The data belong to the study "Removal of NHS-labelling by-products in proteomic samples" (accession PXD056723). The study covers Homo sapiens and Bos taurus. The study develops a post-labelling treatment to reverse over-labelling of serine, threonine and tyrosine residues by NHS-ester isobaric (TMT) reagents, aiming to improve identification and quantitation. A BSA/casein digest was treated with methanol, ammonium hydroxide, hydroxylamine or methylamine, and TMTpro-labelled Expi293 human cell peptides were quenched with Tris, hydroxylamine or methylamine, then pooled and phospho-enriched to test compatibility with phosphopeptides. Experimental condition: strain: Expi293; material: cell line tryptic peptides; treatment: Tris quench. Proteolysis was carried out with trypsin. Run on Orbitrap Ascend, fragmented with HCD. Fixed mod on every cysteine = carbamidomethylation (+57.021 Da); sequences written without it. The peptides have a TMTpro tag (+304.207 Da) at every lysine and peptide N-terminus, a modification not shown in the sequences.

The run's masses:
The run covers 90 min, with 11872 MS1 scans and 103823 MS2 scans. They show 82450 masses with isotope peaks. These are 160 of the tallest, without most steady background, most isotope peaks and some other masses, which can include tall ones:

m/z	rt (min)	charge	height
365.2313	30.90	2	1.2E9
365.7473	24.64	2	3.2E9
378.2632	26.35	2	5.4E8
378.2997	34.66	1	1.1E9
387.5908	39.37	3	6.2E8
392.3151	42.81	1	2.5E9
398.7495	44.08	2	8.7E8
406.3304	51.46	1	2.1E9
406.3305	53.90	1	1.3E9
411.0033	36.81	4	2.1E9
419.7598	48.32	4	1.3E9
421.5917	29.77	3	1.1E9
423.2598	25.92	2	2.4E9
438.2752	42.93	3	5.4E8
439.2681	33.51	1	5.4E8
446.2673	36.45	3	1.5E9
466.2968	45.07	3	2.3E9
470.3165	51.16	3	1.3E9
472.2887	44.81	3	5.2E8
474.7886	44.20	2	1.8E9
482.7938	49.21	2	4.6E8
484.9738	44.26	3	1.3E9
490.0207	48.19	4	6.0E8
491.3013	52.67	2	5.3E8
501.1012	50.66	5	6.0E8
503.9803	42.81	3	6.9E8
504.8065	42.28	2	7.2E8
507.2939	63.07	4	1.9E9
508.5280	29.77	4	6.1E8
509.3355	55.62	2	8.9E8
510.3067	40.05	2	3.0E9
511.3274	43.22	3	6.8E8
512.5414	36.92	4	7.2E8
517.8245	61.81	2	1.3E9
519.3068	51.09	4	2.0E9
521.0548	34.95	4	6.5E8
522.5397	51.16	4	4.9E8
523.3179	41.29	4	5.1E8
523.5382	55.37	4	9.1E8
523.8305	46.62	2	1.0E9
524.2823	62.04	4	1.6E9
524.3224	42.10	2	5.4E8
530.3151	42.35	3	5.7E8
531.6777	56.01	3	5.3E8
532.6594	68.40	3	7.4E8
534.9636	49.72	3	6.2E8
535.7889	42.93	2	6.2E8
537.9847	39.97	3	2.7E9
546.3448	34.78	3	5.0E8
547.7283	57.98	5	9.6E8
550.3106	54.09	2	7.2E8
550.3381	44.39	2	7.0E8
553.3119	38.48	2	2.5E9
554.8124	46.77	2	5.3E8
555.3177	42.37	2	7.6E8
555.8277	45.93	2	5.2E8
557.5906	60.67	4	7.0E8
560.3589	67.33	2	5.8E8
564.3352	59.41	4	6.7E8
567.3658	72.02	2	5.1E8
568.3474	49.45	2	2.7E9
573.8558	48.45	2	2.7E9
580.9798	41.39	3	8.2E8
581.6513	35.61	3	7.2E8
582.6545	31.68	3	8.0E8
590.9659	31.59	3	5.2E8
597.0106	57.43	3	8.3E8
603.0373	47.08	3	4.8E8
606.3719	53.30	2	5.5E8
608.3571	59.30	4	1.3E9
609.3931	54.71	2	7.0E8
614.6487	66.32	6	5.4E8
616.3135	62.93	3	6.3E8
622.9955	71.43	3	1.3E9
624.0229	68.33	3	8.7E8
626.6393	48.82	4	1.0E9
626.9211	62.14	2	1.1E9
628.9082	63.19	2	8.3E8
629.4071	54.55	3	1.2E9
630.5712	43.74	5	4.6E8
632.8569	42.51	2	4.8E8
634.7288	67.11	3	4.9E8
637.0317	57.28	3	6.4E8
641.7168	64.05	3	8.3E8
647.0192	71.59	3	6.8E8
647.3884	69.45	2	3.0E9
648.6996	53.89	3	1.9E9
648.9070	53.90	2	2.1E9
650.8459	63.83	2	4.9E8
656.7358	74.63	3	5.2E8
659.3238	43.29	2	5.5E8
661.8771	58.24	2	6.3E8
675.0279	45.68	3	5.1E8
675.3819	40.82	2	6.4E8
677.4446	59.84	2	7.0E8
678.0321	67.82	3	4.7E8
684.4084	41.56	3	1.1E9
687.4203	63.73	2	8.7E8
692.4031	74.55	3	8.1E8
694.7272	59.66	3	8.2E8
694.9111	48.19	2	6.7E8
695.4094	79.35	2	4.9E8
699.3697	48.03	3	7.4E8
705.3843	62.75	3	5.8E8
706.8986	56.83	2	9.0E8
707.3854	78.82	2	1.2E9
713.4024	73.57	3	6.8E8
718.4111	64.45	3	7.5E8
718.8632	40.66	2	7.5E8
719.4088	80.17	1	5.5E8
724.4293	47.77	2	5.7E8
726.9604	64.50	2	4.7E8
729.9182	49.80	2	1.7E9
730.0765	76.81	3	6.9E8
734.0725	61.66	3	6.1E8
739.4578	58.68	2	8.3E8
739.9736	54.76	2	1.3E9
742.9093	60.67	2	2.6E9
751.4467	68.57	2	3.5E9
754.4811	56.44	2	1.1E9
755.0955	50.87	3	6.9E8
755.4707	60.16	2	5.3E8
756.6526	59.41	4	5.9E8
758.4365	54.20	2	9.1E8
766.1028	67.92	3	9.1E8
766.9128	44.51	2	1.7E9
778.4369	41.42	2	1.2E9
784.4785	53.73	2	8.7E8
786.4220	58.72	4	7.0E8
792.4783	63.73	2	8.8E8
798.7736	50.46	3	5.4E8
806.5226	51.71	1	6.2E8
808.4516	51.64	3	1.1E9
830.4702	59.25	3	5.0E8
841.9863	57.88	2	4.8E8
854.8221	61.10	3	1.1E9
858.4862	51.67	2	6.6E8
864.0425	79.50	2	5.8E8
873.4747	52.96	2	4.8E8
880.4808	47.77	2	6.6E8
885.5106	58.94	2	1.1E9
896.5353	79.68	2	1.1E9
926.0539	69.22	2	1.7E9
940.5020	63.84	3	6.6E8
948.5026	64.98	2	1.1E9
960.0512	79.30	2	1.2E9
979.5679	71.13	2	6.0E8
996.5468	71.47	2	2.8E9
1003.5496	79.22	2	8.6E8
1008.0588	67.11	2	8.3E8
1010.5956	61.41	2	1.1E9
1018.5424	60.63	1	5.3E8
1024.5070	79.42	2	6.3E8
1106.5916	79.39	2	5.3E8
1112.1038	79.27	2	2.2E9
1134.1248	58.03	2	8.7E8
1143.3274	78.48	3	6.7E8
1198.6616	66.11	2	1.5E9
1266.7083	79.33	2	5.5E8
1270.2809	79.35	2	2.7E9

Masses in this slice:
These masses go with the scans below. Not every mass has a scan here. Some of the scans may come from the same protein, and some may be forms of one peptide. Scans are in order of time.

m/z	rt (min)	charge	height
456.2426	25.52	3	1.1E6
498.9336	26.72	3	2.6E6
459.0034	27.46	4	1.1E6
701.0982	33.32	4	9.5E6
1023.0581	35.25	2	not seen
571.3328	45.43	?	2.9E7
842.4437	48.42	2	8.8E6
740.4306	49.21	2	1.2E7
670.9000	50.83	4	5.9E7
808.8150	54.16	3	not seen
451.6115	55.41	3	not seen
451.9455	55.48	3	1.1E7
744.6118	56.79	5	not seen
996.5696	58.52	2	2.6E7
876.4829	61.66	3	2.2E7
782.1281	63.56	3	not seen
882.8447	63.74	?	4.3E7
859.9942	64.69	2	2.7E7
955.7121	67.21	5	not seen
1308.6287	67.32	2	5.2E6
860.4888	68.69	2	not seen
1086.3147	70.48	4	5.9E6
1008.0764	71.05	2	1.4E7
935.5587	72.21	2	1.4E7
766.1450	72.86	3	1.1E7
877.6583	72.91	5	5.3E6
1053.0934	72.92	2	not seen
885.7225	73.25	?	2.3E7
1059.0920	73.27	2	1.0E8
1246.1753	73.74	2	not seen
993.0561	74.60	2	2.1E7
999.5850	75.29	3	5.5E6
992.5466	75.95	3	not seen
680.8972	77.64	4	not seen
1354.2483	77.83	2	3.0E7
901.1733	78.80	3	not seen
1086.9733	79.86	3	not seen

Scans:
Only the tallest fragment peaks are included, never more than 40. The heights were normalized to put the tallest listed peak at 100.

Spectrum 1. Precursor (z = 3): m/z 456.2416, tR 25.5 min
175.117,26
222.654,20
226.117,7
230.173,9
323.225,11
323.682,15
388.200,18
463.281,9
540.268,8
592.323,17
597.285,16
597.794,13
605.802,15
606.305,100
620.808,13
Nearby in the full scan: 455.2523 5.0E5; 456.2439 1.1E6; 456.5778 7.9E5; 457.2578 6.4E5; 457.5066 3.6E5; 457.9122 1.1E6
Fragment annotation: y(1) = 175.12, y(3)++ = 222.65, y(6)++ = 388.20, b(3) = 592.32, y(5)++ = 323.68, b(2) = 463.28, b(7)++ = 540.27
Proposed sequence: SAEESDRLR, 0.99

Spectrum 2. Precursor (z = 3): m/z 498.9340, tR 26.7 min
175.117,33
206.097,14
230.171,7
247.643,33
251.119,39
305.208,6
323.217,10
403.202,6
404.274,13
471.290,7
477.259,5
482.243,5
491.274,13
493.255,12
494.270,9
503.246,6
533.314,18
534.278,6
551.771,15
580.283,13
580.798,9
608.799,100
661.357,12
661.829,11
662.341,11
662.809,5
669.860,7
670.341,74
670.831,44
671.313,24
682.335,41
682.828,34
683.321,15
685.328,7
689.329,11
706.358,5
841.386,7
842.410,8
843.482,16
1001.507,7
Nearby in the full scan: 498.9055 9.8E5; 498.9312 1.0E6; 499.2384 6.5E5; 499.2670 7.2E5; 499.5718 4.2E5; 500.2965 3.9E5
Fragment annotation: y(3)++ = 247.64, y(1) = 175.12, precursor-NH3+++ = 493.26, y(5)-NH3 = 689.33, b(6) = 1001.51, y(5) = 706.36, y(3)-NH3 = 477.26
Proposed sequence: VEQQPDYRR, 0.90

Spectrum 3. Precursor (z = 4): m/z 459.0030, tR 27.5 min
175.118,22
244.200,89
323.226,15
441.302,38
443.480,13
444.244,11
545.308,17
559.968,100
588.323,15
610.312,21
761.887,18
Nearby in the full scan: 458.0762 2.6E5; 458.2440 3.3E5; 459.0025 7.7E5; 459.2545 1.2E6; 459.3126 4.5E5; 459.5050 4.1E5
Fragment annotation: no assignments
Proposed sequence: unknown

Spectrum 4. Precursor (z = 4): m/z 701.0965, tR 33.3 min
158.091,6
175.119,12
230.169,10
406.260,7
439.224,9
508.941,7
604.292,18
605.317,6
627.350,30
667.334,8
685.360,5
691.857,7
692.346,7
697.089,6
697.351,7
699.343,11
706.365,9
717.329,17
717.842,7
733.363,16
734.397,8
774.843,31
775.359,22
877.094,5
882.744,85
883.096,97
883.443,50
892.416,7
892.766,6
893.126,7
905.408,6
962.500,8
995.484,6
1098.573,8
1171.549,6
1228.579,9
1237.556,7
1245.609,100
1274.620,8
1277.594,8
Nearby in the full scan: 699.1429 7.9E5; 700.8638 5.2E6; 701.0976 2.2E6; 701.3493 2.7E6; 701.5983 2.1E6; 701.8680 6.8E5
Fragment annotation: y(13)++ = 774.84, b(6)++ = 627.35, y(5) = 604.29, y(12)++ = 717.33, b(14)+++ = 733.36, y(1) = 175.12, y(15)+++ = 699.34, b(4) = 706.37, y(11) = 1277.59, b(8)+++ = 508.94, y(8) = 905.41, y(1)-NH3 = 158.09
Proposed sequence: QASDKDDRPFQGEDVENSR, 0.90

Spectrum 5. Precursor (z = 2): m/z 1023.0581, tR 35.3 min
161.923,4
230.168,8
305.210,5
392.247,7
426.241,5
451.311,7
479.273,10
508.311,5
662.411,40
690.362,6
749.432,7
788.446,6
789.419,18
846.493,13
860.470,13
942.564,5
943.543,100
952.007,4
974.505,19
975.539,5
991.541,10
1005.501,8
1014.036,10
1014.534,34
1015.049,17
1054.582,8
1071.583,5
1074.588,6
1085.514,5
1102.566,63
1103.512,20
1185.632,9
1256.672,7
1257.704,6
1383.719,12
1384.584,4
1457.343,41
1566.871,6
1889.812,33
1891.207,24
Fragment annotation: y(7) = 943.54, b(8) = 1102.57, y(4) = 662.41, precursor-NH3++ = 1014.53, b(7) = 974.51, b(5) = 789.42, b(6) = 860.47, y(6) = 846.49, b(11) = 1383.72, precursor-H2O++ = 1014.04, b(2) = 479.27, y(9) = 1185.63, y(8)-NH3 = 1054.58, y(10) = 1256.67, b(1) = 392.25, y(1) = 451.31, y(5) = 749.43, y(13) = 1566.87, b(4) = 690.36, y(8) = 1071.58, cleaved tag = 305.21
Proposed sequence: SSPNVANQPPSPGGK, 0.99

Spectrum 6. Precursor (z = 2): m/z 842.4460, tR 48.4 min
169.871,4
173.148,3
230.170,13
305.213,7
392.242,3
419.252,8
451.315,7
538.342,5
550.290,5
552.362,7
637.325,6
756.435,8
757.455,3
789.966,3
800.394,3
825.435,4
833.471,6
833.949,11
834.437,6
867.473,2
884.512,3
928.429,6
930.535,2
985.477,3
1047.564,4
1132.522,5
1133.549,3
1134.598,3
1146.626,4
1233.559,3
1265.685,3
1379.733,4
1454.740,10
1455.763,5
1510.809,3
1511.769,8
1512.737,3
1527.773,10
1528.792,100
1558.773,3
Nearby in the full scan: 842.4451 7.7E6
Fragment annotation: y(4) = 756.44, b(1) = 419.25, cleaved tag = 305.21, y(2) = 552.36, y(1) = 451.32, b(3) = 637.33, b(5) = 928.43, b(2) = 550.29, b(7) = 1132.52, y(6) = 1047.56, y(7) = 1134.60, b(6) = 985.48, y(5) = 884.51, b(4) = 800.39, b(8) = 1233.56, y(5)-NH3 = 867.47
Proposed sequence: NMSYQGFTK, 0.99

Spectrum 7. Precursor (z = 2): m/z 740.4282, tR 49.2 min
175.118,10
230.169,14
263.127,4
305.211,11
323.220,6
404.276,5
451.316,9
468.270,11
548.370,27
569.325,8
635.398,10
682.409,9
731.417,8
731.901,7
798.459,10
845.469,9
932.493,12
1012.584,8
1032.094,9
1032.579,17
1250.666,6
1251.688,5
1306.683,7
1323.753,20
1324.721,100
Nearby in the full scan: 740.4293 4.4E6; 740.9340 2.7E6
Fragment annotation: y(2) = 548.37, b(5) = 932.49, cleaved tag = 305.21, b(1) = 468.27, y(3) = 635.40, y(4) = 798.46, b(4) = 845.47, y(1) = 451.32, b(3) = 682.41, y(6) = 1012.58, precursor-H2O++ = 731.42, b(2) = 569.33
Proposed sequence: YTIYSPK, 0.99

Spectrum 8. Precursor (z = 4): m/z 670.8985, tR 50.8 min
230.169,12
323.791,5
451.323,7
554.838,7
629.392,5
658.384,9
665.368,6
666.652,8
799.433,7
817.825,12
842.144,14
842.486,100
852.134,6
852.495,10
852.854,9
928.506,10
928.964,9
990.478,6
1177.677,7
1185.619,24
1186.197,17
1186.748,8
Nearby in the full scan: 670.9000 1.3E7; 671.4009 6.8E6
Fragment annotation: no assignments
Proposed sequence: no confident match

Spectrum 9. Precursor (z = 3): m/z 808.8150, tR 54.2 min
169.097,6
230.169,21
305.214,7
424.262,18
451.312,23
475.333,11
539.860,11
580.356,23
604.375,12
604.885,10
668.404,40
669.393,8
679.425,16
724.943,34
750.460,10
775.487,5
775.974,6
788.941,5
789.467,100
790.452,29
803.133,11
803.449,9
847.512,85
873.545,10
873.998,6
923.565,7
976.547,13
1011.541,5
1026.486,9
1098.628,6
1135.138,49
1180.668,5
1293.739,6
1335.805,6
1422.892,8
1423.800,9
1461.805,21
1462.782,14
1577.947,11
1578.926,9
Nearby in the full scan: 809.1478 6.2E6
Fragment annotation: b(8)++ = 789.47, y(5) = 847.51, b(6)++ = 668.40, b(7)++ = 724.94, y(1) = 451.31, y(2) = 580.36, y(5)++ = 424.26, y(3) = 679.43, y(6) = 976.55, b(5)++ = 604.38, precursor-NH3+++ = 803.13, b(3)++ = 475.33, b(4)++ = 539.86, y(4) = 750.46, cleaved tag = 305.21, int. PA = 169.10, b(6) = 1335.81
Proposed sequence: KVIEEQLEPAVEK, 0.99

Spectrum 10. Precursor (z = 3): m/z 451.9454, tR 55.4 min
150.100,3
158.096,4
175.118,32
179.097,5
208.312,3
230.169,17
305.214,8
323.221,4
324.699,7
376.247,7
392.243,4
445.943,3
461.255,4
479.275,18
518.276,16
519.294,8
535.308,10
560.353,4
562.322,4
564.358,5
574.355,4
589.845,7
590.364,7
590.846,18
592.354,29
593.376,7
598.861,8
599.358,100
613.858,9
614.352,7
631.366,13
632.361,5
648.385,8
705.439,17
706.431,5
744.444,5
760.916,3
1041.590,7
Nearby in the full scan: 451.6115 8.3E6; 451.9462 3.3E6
Fragment annotation: y(1) = 175.12, b(3) = 592.35, b(2) = 479.28, b(4) = 705.44, y(4)-NH3 = 518.28, y(5)-NH3 = 631.37, y(4) = 535.31, y(5) = 648.39, cleaved tag = 305.21, y(5)++ = 324.70, a(3) = 564.36, y(6)-NH3 = 744.44, b(1) = 392.24, y(3)-NH3 = 461.26, b(3)-H2O = 574.36, precursor-NH3+++ = 445.94
Proposed sequence: SSLLLGFRR selected as M+1, 0.99

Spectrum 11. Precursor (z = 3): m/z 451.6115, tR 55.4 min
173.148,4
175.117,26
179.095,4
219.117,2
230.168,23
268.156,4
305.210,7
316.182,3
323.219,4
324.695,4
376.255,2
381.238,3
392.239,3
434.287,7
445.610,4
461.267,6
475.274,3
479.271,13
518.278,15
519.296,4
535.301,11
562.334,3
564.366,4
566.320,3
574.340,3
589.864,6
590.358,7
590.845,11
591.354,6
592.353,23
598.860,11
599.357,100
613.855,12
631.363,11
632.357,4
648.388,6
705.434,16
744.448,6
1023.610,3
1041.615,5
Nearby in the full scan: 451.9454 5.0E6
Fragment annotation: y(1) = 175.12, b(3) = 592.35, b(4) = 705.43, y(4)-NH3 = 518.28, b(2) = 479.27, y(4) = 535.30, y(5)-NH3 = 631.36, cleaved tag = 305.21, y(6)-NH3 = 744.45, y(5) = 648.39, b(8)++ = 589.86, b(2)-H2O = 461.27, a(3) = 564.37, y(5)++ = 324.70, y(4)++ = 268.16, precursor-H2O+++ = 445.61, b(3)-H2O = 574.34, b(1) = 392.24, y(6)++ = 381.24, y(5)-NH3++ = 316.18
Proposed sequence: SSLLLGFRR, 0.99

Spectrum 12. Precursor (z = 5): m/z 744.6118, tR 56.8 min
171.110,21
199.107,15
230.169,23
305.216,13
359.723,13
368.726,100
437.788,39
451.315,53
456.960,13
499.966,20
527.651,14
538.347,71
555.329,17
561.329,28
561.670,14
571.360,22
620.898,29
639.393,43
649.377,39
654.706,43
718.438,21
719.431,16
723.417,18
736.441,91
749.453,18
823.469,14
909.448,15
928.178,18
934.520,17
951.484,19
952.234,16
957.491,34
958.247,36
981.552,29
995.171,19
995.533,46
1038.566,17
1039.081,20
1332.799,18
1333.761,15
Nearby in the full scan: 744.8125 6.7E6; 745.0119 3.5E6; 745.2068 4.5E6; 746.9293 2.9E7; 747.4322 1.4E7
Fragment annotation: y(4)++ = 368.73, y(4) = 736.44, y(2) = 538.35, y(1) = 451.32, b(12)+++ = 654.71, y(3) = 639.39, b(2)++ = 437.79, b(22)+++ = 957.49, b(6)++ = 620.90, b(12)++ = 981.55, b(5)++ = 571.36, y(4)-H2O = 718.44, int. GI = 171.11, b(8)+++ = 499.97, b(8)++ = 749.45, y(4)-NH3 = 719.43, int. PT = 199.11, b(7)+++ = 456.96, y(4)-H2O++ = 359.72
Proposed sequence: HKPGIVQETTFDLGGDIHSGTALPTSK, 0.90

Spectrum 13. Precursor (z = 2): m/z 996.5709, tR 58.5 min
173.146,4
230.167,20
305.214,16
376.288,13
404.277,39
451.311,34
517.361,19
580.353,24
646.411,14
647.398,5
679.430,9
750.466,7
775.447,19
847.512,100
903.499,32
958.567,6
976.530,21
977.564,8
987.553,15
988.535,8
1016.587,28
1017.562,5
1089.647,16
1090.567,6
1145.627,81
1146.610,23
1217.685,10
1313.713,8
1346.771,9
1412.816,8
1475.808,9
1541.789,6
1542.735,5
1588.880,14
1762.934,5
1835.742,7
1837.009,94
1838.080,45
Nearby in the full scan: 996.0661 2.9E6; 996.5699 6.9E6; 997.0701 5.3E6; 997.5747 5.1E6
Against scan 9, the neutral mass is about 432.30 Da lighter. Shared peaks include scan 9's y(1), y(2), y(3), y(4) and y(5). Moved by the same mass: that scan's b(6) to 903.50 (b(5) here).
Fragment annotation: y(5) = 847.51, b(7) = 1145.63, b(1) = 404.28, y(1) = 451.31, b(5) = 903.50, b(6) = 1016.59, y(2) = 580.35, b(4) = 775.45, b(2) = 517.36, cleaved tag = 305.21, y(7) = 1089.65, precursor-H2O++ = 987.55, b(3) = 646.41, y(11) = 1588.88, a(1) = 376.29, y(8) = 1217.69, y(3) = 679.43, y(10) = 1475.81, y(9) = 1346.77, b(10) = 1412.82, b(9) = 1313.71, y(4) = 750.47, y(6)-H2O = 958.57
Proposed sequence: VIEEQLEPAVEK, 0.99

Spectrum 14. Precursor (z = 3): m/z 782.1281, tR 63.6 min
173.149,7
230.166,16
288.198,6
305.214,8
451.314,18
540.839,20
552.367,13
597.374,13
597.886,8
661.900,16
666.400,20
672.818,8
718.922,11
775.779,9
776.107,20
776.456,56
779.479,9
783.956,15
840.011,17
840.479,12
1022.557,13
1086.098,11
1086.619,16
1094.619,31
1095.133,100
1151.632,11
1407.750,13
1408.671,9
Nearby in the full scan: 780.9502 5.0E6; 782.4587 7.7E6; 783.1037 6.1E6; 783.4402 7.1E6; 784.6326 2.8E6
Fragment annotation: precursor-NH3+++ = 776.46, y(3) = 666.40, b(4)++ = 540.84, precursor-H2O+++ = 776.11, y(1) = 451.31, b(6)++ = 661.90, y(2) = 552.37, b(5)++ = 597.37, y(6) = 1022.56, b(7)++ = 718.92, y(7) = 1151.63, y(4) = 779.48
Proposed sequence: KLTELENELNTK, 0.99

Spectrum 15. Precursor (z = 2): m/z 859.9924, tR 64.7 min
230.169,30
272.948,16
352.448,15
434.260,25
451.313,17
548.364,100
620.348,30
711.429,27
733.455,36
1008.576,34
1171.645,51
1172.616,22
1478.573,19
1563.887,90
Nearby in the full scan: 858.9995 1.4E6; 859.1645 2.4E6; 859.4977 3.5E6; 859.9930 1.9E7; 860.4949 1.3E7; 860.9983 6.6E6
Fragment annotation: y(2) = 548.36, b(7) = 1171.65, b(4) = 733.46, b(6) = 1008.58, b(3) = 620.35, y(3) = 711.43, b(1) = 434.26, y(1) = 451.31
Proposed sequence: ESVLQFYPK, 0.99

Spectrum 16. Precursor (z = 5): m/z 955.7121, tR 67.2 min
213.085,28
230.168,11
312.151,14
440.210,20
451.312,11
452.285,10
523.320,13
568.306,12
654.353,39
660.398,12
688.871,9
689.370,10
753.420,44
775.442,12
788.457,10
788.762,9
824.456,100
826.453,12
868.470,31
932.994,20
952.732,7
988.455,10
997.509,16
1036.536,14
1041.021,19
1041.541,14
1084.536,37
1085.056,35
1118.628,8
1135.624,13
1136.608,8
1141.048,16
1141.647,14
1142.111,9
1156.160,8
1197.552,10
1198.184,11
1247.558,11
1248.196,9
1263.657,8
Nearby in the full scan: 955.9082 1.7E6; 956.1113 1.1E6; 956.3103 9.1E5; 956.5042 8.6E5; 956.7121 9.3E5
Fragment annotation: b(5) = 824.46, b(4) = 753.42, b(3) = 654.35, y(14)++ = 1084.54, y(10)++ = 868.47, int. PD = 213.09, int. PDVQ = 440.21, y(11)++ = 932.99, y(13)++ = 1041.02, y(12)++ = 997.51, int. PDV = 312.15, b(7) = 1036.54, b(2) = 523.32, y(6)++ = 660.40, y(8)++ = 775.44, y(1) = 451.31, b(1) = 452.29, b(9) = 1263.66
Proposed sequence: FAMVAPDVQIEDGKGTILISSEEGETEANNHKK, 0.99

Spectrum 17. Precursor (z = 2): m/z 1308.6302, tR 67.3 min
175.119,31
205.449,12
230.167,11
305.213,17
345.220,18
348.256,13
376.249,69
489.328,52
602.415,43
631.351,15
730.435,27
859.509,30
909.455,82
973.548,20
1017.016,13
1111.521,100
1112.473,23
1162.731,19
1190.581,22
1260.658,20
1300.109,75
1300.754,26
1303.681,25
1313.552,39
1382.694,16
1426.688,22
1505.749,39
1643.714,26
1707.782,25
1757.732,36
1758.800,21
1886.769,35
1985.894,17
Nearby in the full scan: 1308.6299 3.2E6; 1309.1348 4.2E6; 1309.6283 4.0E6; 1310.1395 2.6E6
Fragment annotation: y(10) = 1111.52, y(8) = 909.46, precursor-NH3++ = 1300.11, b(1) = 376.25, b(2) = 489.33, b(3) = 602.42, b(11) = 1505.75, y(12) = 1313.55, y(16) = 1757.73, y(17) = 1886.77, y(1) = 175.12, b(5) = 859.51, y(15) = 1643.71, b(9) = 1303.68, b(13) = 1707.78, y(13) = 1426.69, b(6) = 973.55, y(3) = 345.22, cleaved tag = 305.21, b(15) = 1985.89, y(6) = 631.35, a(1) = 348.26
Proposed sequence: AILQENGCLSDSDMFSQAGLR, 0.99

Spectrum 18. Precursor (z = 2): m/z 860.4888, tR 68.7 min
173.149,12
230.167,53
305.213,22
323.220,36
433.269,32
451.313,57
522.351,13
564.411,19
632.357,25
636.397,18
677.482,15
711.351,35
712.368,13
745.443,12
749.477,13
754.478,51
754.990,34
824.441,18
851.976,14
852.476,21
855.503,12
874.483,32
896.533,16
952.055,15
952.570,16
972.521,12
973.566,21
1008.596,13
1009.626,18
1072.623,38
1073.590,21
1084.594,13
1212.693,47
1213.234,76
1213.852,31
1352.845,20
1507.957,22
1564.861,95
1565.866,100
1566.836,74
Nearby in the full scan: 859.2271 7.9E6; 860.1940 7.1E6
Fragment annotation: y(1) = 451.31, b(4) = 711.35, b(2) = 433.27, cleaved tag = 305.21, precursor-NH3++ isotope = 852.48, b(5) = 824.44, y(6) = 1009.63, y(3) = 636.40, y(5) = 896.53, precursor-NH3++ = 851.98, b(7) = 1084.59, y(2) = 522.35, y(4) = 749.48
Proposed sequence: GAYDIFLNAK, 0.99

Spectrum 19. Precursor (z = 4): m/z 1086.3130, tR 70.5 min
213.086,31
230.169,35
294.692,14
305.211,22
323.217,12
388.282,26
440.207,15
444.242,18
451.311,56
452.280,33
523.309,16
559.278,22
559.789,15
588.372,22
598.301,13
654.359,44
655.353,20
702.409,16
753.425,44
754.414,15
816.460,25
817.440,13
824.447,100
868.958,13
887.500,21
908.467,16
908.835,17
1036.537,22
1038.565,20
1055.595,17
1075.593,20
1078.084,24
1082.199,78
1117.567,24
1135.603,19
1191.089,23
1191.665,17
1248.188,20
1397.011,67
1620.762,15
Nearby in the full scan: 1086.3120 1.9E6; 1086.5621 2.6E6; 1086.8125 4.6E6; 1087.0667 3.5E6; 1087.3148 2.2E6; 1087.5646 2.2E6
Compared with scan 16, this peptide measures about 432.30 Da lighter. Shared peaks include scan 16's b(1), b(2), b(3), b(4), b(5), b(7) and y(1).
Fragment annotation: b(5) = 824.45, y(1) = 451.31, b(3) = 654.36, b(4) = 753.43, b(1) = 452.28, y(4) = 816.46, y(7) = 1117.57, y(2) = 588.37, cleaved tag = 305.21, b(7) = 1036.54, y(5) = 887.50, b(15)-NH3++ = 1075.59, b(8) = 1135.60, b(14)++ = 1055.60, y(3) = 702.41, b(2) = 523.31, y(2)++ = 294.69
Proposed sequence: FAMVAPDVQIEDGKGTILISSEEGETEANNHK, 0.90

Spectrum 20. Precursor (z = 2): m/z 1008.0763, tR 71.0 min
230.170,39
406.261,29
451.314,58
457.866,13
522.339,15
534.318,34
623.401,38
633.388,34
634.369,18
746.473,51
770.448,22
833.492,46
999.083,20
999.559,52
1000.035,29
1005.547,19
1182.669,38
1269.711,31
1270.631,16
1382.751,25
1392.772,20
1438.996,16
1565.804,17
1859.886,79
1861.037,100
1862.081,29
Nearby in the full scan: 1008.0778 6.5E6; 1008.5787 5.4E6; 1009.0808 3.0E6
Fragment annotation: y(1) = 451.31, precursor-NH3++ = 999.56, b(4) = 746.47, b(5) = 833.49, y(3) = 623.40, y(8) = 1182.67, b(3) = 633.39, b(2) = 534.32, y(9) = 1269.71, b(1) = 406.26, precursor-H2O++ = 999.08, b(10) = 1392.77
Proposed sequence: TQVLSPDSLFTAK, 0.99

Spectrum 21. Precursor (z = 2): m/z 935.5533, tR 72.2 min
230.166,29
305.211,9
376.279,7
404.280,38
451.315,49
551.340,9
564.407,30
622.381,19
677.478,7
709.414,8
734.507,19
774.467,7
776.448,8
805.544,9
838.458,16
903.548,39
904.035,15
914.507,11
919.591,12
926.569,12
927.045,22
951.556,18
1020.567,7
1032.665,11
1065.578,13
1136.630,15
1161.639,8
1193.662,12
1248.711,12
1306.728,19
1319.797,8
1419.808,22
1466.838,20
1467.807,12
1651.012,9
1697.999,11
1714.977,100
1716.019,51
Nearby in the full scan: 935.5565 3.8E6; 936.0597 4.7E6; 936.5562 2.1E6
Fragment annotation: y(1) = 451.32, b(1) = 404.28, y(2) = 564.41, precursor-NH3++ = 927.05, b(11) = 1419.81, y(11) = 1466.84, y(4) = 734.51, b(10) = 1306.73, b(3) = 622.38, b(6) = 951.56, b(5) = 838.46, b(8) = 1136.63, b(7) = 1065.58, y(6) = 919.59, b(9) = 1193.66, precursor-H2O++ = 926.57, y(7) = 1032.67, y(5) = 805.54, cleaved tag = 305.21, b(2) = 551.34, b(4) = 709.41, y(10) = 1319.80, a(1) = 376.28, y(3) = 677.48
Proposed sequence: VFASELNAGIIK, 0.99

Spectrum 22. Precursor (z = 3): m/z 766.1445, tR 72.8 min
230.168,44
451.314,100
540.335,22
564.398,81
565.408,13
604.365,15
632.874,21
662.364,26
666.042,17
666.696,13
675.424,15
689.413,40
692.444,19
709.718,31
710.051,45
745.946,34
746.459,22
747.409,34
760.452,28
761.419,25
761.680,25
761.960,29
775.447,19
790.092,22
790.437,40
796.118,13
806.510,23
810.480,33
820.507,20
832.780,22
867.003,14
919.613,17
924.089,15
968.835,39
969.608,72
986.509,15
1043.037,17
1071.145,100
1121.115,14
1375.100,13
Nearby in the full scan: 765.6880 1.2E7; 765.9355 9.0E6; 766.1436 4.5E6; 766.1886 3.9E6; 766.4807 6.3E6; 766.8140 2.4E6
Fragment annotation: y(1) = 451.31, y(2) = 564.40, b(7)++ = 689.41, b(8)++ = 745.95, b(9)++ = 810.48, y(4) = 806.51, b(4)++ = 540.34, b(6)++ = 632.87, y(5) = 919.61, b(5)++ = 604.37, b(10)++ = 867.00
Proposed sequence: EKNVQGIIEILK, 0.99

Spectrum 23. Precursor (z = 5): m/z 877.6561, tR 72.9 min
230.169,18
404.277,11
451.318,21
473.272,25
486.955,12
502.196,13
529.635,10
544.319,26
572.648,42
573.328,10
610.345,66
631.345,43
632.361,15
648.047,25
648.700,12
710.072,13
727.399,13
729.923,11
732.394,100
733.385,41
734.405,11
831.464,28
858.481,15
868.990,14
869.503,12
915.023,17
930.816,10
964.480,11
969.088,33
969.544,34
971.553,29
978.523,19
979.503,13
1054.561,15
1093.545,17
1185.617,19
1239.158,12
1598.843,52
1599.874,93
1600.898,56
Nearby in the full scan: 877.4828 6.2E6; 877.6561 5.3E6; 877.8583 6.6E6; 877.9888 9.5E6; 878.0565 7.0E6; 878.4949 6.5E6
Fragment annotation: y(7) = 732.39, b(12)+++ = 610.35, y(6) = 631.35, b(11)+++ = 572.65, b(13)++ = 971.55, y(8) = 831.46, y(5) = 544.32, b(13)+++ = 648.05, y(4) = 473.27, y(9) = 978.52, y(10) = 1093.55, b(12)++ = 915.02, b(11)++ = 858.48, b(14)+++ = 710.07, b(8)+++ = 486.96, b(8)++ = 729.92, b(1) = 404.28, int. WDK = 734.41, b(10)+++ = 529.64
Proposed sequence: VHLAEKGDGAELIWDKDDPSAMDFVTSAANLR, 0.90

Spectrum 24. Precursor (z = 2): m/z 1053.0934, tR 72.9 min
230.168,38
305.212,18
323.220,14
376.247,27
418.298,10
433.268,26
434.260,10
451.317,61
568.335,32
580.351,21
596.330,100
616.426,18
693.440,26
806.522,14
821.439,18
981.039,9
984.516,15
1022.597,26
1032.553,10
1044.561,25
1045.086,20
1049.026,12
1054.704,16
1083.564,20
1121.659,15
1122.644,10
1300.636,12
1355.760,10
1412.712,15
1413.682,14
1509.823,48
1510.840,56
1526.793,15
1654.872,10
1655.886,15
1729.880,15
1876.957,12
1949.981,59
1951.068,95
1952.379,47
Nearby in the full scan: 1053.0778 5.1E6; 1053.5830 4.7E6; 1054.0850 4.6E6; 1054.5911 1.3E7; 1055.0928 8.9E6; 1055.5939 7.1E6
Fragment annotation: b(3) = 596.33, y(1) = 451.32, y(10) = 1509.82, a(3) = 568.34, b(1) = 376.25, y(3) = 693.44, y(6) = 1022.60, b(2) = 433.27, precursor-NH3++ = 1044.56, y(2) = 580.35, b(7) = 1083.56, cleaved tag = 305.21, b(5) = 821.44, b(10) = 1412.71, y(11)-NH3 = 1655.89, b(6) = 984.52, y(7) = 1121.66, y(4) = 806.52, b(12) = 1654.87
Proposed sequence: AGYPQYVSEILEK, 0.90

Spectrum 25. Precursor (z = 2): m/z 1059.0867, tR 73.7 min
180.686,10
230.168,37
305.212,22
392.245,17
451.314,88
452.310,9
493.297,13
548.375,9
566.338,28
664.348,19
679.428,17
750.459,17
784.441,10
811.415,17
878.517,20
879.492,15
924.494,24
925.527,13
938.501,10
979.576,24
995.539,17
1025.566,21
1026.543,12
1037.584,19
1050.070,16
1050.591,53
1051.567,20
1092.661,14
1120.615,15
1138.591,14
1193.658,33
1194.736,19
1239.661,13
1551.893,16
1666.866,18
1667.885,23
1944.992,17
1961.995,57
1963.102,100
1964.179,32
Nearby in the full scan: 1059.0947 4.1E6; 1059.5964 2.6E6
Fragment annotation: y(1) = 451.31, precursor-NH3++ = 1050.59, y(2) = 566.34, b(6) = 924.49, y(6) = 979.58, cleaved tag = 305.21, b(7) = 1025.57, y(5) = 878.52, b(4) = 664.35, b(13) = 1666.87, y(4) = 750.46, b(5) = 811.42, b(1) = 392.25, y(3) = 679.43, b(12) = 1551.89, b(8)-H2O = 1120.62, y(7) = 1092.66, b(2) = 493.30, b(9) = 1239.66, y(11)++ = 784.44
Proposed sequence: STGNFLTLTQAIDK, 0.90

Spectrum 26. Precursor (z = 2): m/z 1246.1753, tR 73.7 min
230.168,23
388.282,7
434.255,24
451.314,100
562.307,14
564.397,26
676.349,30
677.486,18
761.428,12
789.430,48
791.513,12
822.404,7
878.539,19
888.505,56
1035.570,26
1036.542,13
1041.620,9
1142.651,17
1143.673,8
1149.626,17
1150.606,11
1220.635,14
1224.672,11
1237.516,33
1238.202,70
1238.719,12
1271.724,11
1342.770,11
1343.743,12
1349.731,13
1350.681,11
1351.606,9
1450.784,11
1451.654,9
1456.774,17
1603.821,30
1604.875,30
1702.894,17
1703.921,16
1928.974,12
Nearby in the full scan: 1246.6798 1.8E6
Fragment annotation: y(1) = 451.31, b(5) = 888.51, b(4) = 789.43, y(11) = 1603.82, b(3) = 676.35, b(6) = 1035.57, y(2) = 564.40, b(1) = 434.26, y(5) = 878.54, y(3) = 677.49, b(7) = 1149.63, y(12) = 1702.89, y(7) = 1142.65, y(10) = 1456.77, b(8) = 1220.64, b(2) = 562.31, y(4) = 791.51, y(8) = 1271.72, y(9) = 1342.77, y(6) = 1041.62
Proposed sequence: EQNIVFNAETYSNLIK, 0.99

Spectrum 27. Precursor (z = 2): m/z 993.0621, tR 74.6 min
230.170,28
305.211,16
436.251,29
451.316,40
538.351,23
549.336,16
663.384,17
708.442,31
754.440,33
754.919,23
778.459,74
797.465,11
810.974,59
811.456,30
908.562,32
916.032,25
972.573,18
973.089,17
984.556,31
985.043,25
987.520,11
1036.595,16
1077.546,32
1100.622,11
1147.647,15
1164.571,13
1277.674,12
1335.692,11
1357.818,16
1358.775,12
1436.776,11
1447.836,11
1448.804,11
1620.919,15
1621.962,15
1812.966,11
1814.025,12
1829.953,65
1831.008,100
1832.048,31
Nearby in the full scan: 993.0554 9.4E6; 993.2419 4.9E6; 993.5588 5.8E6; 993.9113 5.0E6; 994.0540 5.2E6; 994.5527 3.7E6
Fragment annotation: y(1) = 451.32, b(7) = 1077.55, y(6) = 908.56, y(4) = 708.44, precursor-NH3++ = 984.56, b(1) = 436.25, y(2) = 538.35, b(3) = 663.38, cleaved tag = 305.21, b(2) = 549.34, b(8) = 1164.57, b(9) = 1277.67, y(11) = 1436.78
Proposed sequence: MLNGLEDSIGLSK, 0.99

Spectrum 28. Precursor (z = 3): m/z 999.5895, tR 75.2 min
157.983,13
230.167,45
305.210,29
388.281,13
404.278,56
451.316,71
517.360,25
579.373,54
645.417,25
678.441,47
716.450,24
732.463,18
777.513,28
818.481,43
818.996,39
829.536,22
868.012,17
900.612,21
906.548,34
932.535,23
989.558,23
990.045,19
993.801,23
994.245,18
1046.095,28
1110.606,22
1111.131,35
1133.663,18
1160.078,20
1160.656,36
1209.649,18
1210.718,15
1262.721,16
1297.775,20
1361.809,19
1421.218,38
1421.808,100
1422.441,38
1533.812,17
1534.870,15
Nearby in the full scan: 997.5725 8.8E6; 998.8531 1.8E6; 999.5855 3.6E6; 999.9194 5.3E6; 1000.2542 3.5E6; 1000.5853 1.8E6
Fragment annotation: y(1) = 451.32, b(1) = 404.28, y(2) = 579.37, y(3) = 678.44, b(10)++ = 818.48, y(5) = 906.55, cleaved tag = 305.21, b(14)++ = 1046.10, y(4) = 777.51, b(3) = 645.42, b(2) = 517.36, b(4) = 716.45, b(13)++ = 989.56, b(12)++ = 932.54, b(5) = 829.54, b(15)++ = 1110.61, b(8)++ = 732.46, y(7) = 1133.66, y(11) = 1533.81, b(11)++ = 868.01, y(8) = 1262.72
Proposed sequence: VIQALAMKGDVENIEVVQK, 0.99

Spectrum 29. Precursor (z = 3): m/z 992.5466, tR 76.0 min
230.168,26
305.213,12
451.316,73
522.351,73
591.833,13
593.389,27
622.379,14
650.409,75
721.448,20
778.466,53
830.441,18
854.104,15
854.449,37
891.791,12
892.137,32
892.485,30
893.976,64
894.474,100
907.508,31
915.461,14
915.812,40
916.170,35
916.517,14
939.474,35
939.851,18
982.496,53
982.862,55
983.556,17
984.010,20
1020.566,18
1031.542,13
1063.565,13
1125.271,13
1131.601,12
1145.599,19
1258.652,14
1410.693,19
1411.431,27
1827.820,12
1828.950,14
Fragment annotation: y(2) = 522.35, y(1) = 451.32, y(8)++ = 591.83, b(12)-NH3++ = 1031.54, cleaved tag = 305.21
Proposed sequence: VYLQNEYKFSPTDFLAK, 0.60

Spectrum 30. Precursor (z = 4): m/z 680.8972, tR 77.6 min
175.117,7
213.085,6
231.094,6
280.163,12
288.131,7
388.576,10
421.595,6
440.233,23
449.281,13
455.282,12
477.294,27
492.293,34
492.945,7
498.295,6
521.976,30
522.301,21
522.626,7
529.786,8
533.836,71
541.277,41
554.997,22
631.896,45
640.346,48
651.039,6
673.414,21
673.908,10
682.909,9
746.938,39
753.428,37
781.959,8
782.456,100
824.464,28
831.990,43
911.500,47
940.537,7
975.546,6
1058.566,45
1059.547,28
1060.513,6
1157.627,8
Fragment annotation: b(9)++ = 782.46, b(4)++ = 533.84, y(6) = 640.35, y(9) = 911.50, y(10) = 1058.57, b(6)++ = 631.90, b(10)++ = 831.99, y(5) = 541.28, b(8)++ = 746.94, y(7) = 753.43, y(8) = 824.46, b(3)++ = 477.29, y(4) = 440.23, b(7)-H2O++ = 673.41, b(7)-NH3++ = 673.91, y(10)++ = 529.79, y(11) = 1157.63, y(1) = 175.12, b(13)-H2O++ = 975.55, int. TE = 231.09, int. TE-H2O = 213.09
Proposed sequence: TKDLPVTEAVFSALVTGHAR, 0.90

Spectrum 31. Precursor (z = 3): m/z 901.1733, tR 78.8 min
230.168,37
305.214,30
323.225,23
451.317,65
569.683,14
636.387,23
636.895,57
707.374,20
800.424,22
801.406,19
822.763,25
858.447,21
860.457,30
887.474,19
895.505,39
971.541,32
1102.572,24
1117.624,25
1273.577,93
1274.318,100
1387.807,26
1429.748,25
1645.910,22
Fragment annotation: y(1) = 451.32, y(6)++ = 636.90, precursor-NH3+++ = 895.51, cleaved tag = 305.21, y(7) = 1387.81, b(10) = 1429.75, y(3) = 636.39, b(4) = 801.41
Proposed sequence: GFYEGIMLVDGFKGQK, 0.90

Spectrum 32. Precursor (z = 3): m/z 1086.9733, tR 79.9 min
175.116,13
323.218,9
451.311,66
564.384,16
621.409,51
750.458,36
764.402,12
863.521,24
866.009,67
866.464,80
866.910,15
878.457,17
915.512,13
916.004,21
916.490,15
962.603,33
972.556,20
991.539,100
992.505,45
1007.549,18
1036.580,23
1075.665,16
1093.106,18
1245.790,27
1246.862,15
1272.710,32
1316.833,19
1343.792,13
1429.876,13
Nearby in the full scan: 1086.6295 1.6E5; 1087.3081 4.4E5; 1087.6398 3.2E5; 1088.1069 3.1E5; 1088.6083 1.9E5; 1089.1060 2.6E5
Fragment annotation: b(7) = 991.54, y(1) = 451.31, y(3) = 621.41, y(4) = 750.46, y(6) = 962.60, b(10) = 1272.71, y(9) = 1245.79, y(10) = 1316.83, b(6) = 878.46
Proposed sequence: SMAGNIIPAIATTNAVIAGLIVLEGLK, 0.90

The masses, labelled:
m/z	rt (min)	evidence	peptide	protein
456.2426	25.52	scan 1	SAEESDRLR	AFDN
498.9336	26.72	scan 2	VEQQPDYRR	AFDN
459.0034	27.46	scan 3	unknown	-
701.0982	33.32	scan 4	QASDKDDRPFQGEDVENSR	AFDN
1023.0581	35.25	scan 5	SSPNVANQPPSPGGK	AFDN
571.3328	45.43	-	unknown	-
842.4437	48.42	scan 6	NMSYQGFTK	LARS1
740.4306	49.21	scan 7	YTIYSPK	LARS1
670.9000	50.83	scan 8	unknown	-
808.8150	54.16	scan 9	KVIEEQLEPAVEK	LRPPRC
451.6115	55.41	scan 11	SSLLLGFRR	LRPPRC
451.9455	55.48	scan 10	SSLLLGFRR selected as M+1	LRPPRC
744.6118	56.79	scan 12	HKPGIVQETTFDLGGDIHSGTALPTSK	AFDN
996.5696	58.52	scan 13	VIEEQLEPAVEK	LRPPRC
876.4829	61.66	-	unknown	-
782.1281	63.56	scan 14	KLTELENELNTK	AFDN
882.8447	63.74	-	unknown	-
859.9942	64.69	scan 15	ESVLQFYPK	UBA2
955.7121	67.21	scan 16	FAMVAPDVQIEDGKGTILISSEEGETEANNHKK	UBA2
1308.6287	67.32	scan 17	AILQENGCLSDSDMFSQAGLR	LRPPRC
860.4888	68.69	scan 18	GAYDIFLNAK	LRPPRC
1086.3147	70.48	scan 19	FAMVAPDVQIEDGKGTILISSEEGETEANNHK	UBA2
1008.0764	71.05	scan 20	TQVLSPDSLFTAK	AFDN
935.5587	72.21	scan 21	VFASELNAGIIK	LARS1
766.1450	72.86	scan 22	EKNVQGIIEILK	LRPPRC
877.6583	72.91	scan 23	VHLAEKGDGAELIWDKDDPSAMDFVTSAANLR	UBA2
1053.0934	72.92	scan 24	AGYPQYVSEILEK	LRPPRC
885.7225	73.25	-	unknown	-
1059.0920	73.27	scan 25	STGNFLTLTQAIDK	LARS1
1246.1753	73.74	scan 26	EQNIVFNAETYSNLIK	LRPPRC
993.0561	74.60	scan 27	MLNGLEDSIGLSK	LRPPRC
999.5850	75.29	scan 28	VIQALAMKGDVENIEVVQK	LRPPRC
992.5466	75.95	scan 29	VYLQNEYKFSPTDFLAK (uncertain)	LRPPRC, if the peptide is right
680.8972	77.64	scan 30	TKDLPVTEAVFSALVTGHAR	LRPPRC
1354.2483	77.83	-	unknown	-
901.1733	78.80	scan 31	GFYEGIMLVDGFKGQK	LARS1
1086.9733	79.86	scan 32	SMAGNIIPAIATTNAVIAGLIVLEGLK	UBA2

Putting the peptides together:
- Scans 1, 2, 4, 5, 12, 14 and 20: 7 peptides of Afadin (AFDN, P55196). These scans cover residues 179-197, 524-550, 578-586, 1172-1186, 1550-1558, 1717-1729 and 1813-1824 of its 1824 residues.
- Scans 6, 7, 21, 25 and 31: 5 peptides of Leucine--tRNA ligase, cytoplasmic (LARS1, Q9P2J5). These scans cover residues 237-243, 333-341, 471-486, 720-733 and 796-807 of its 1176 residues.
- Scans 9, 10, 11, 13, 17, 18, 22, 24, 26, 27, 28 and 30: 11 peptides of Leucine-rich PPR motif-containing protein, mitochondrial (LRPPRC, P42704). These scans cover residues 225-244, 315-327, 452-463, 493-513, 542-550, 1050-1075, 1145-1176 and 1224-1236 of its 1394 residues. Scan 29 may belong here too.
- Scans 15, 16, 19, 23 and 32: 5 peptides of SUMO-activating enzyme subunit 2 (UBA2, Q9UBT2). These scans cover residues 78-86, 331-362, 378-404 and 473-505 of its 640 residues.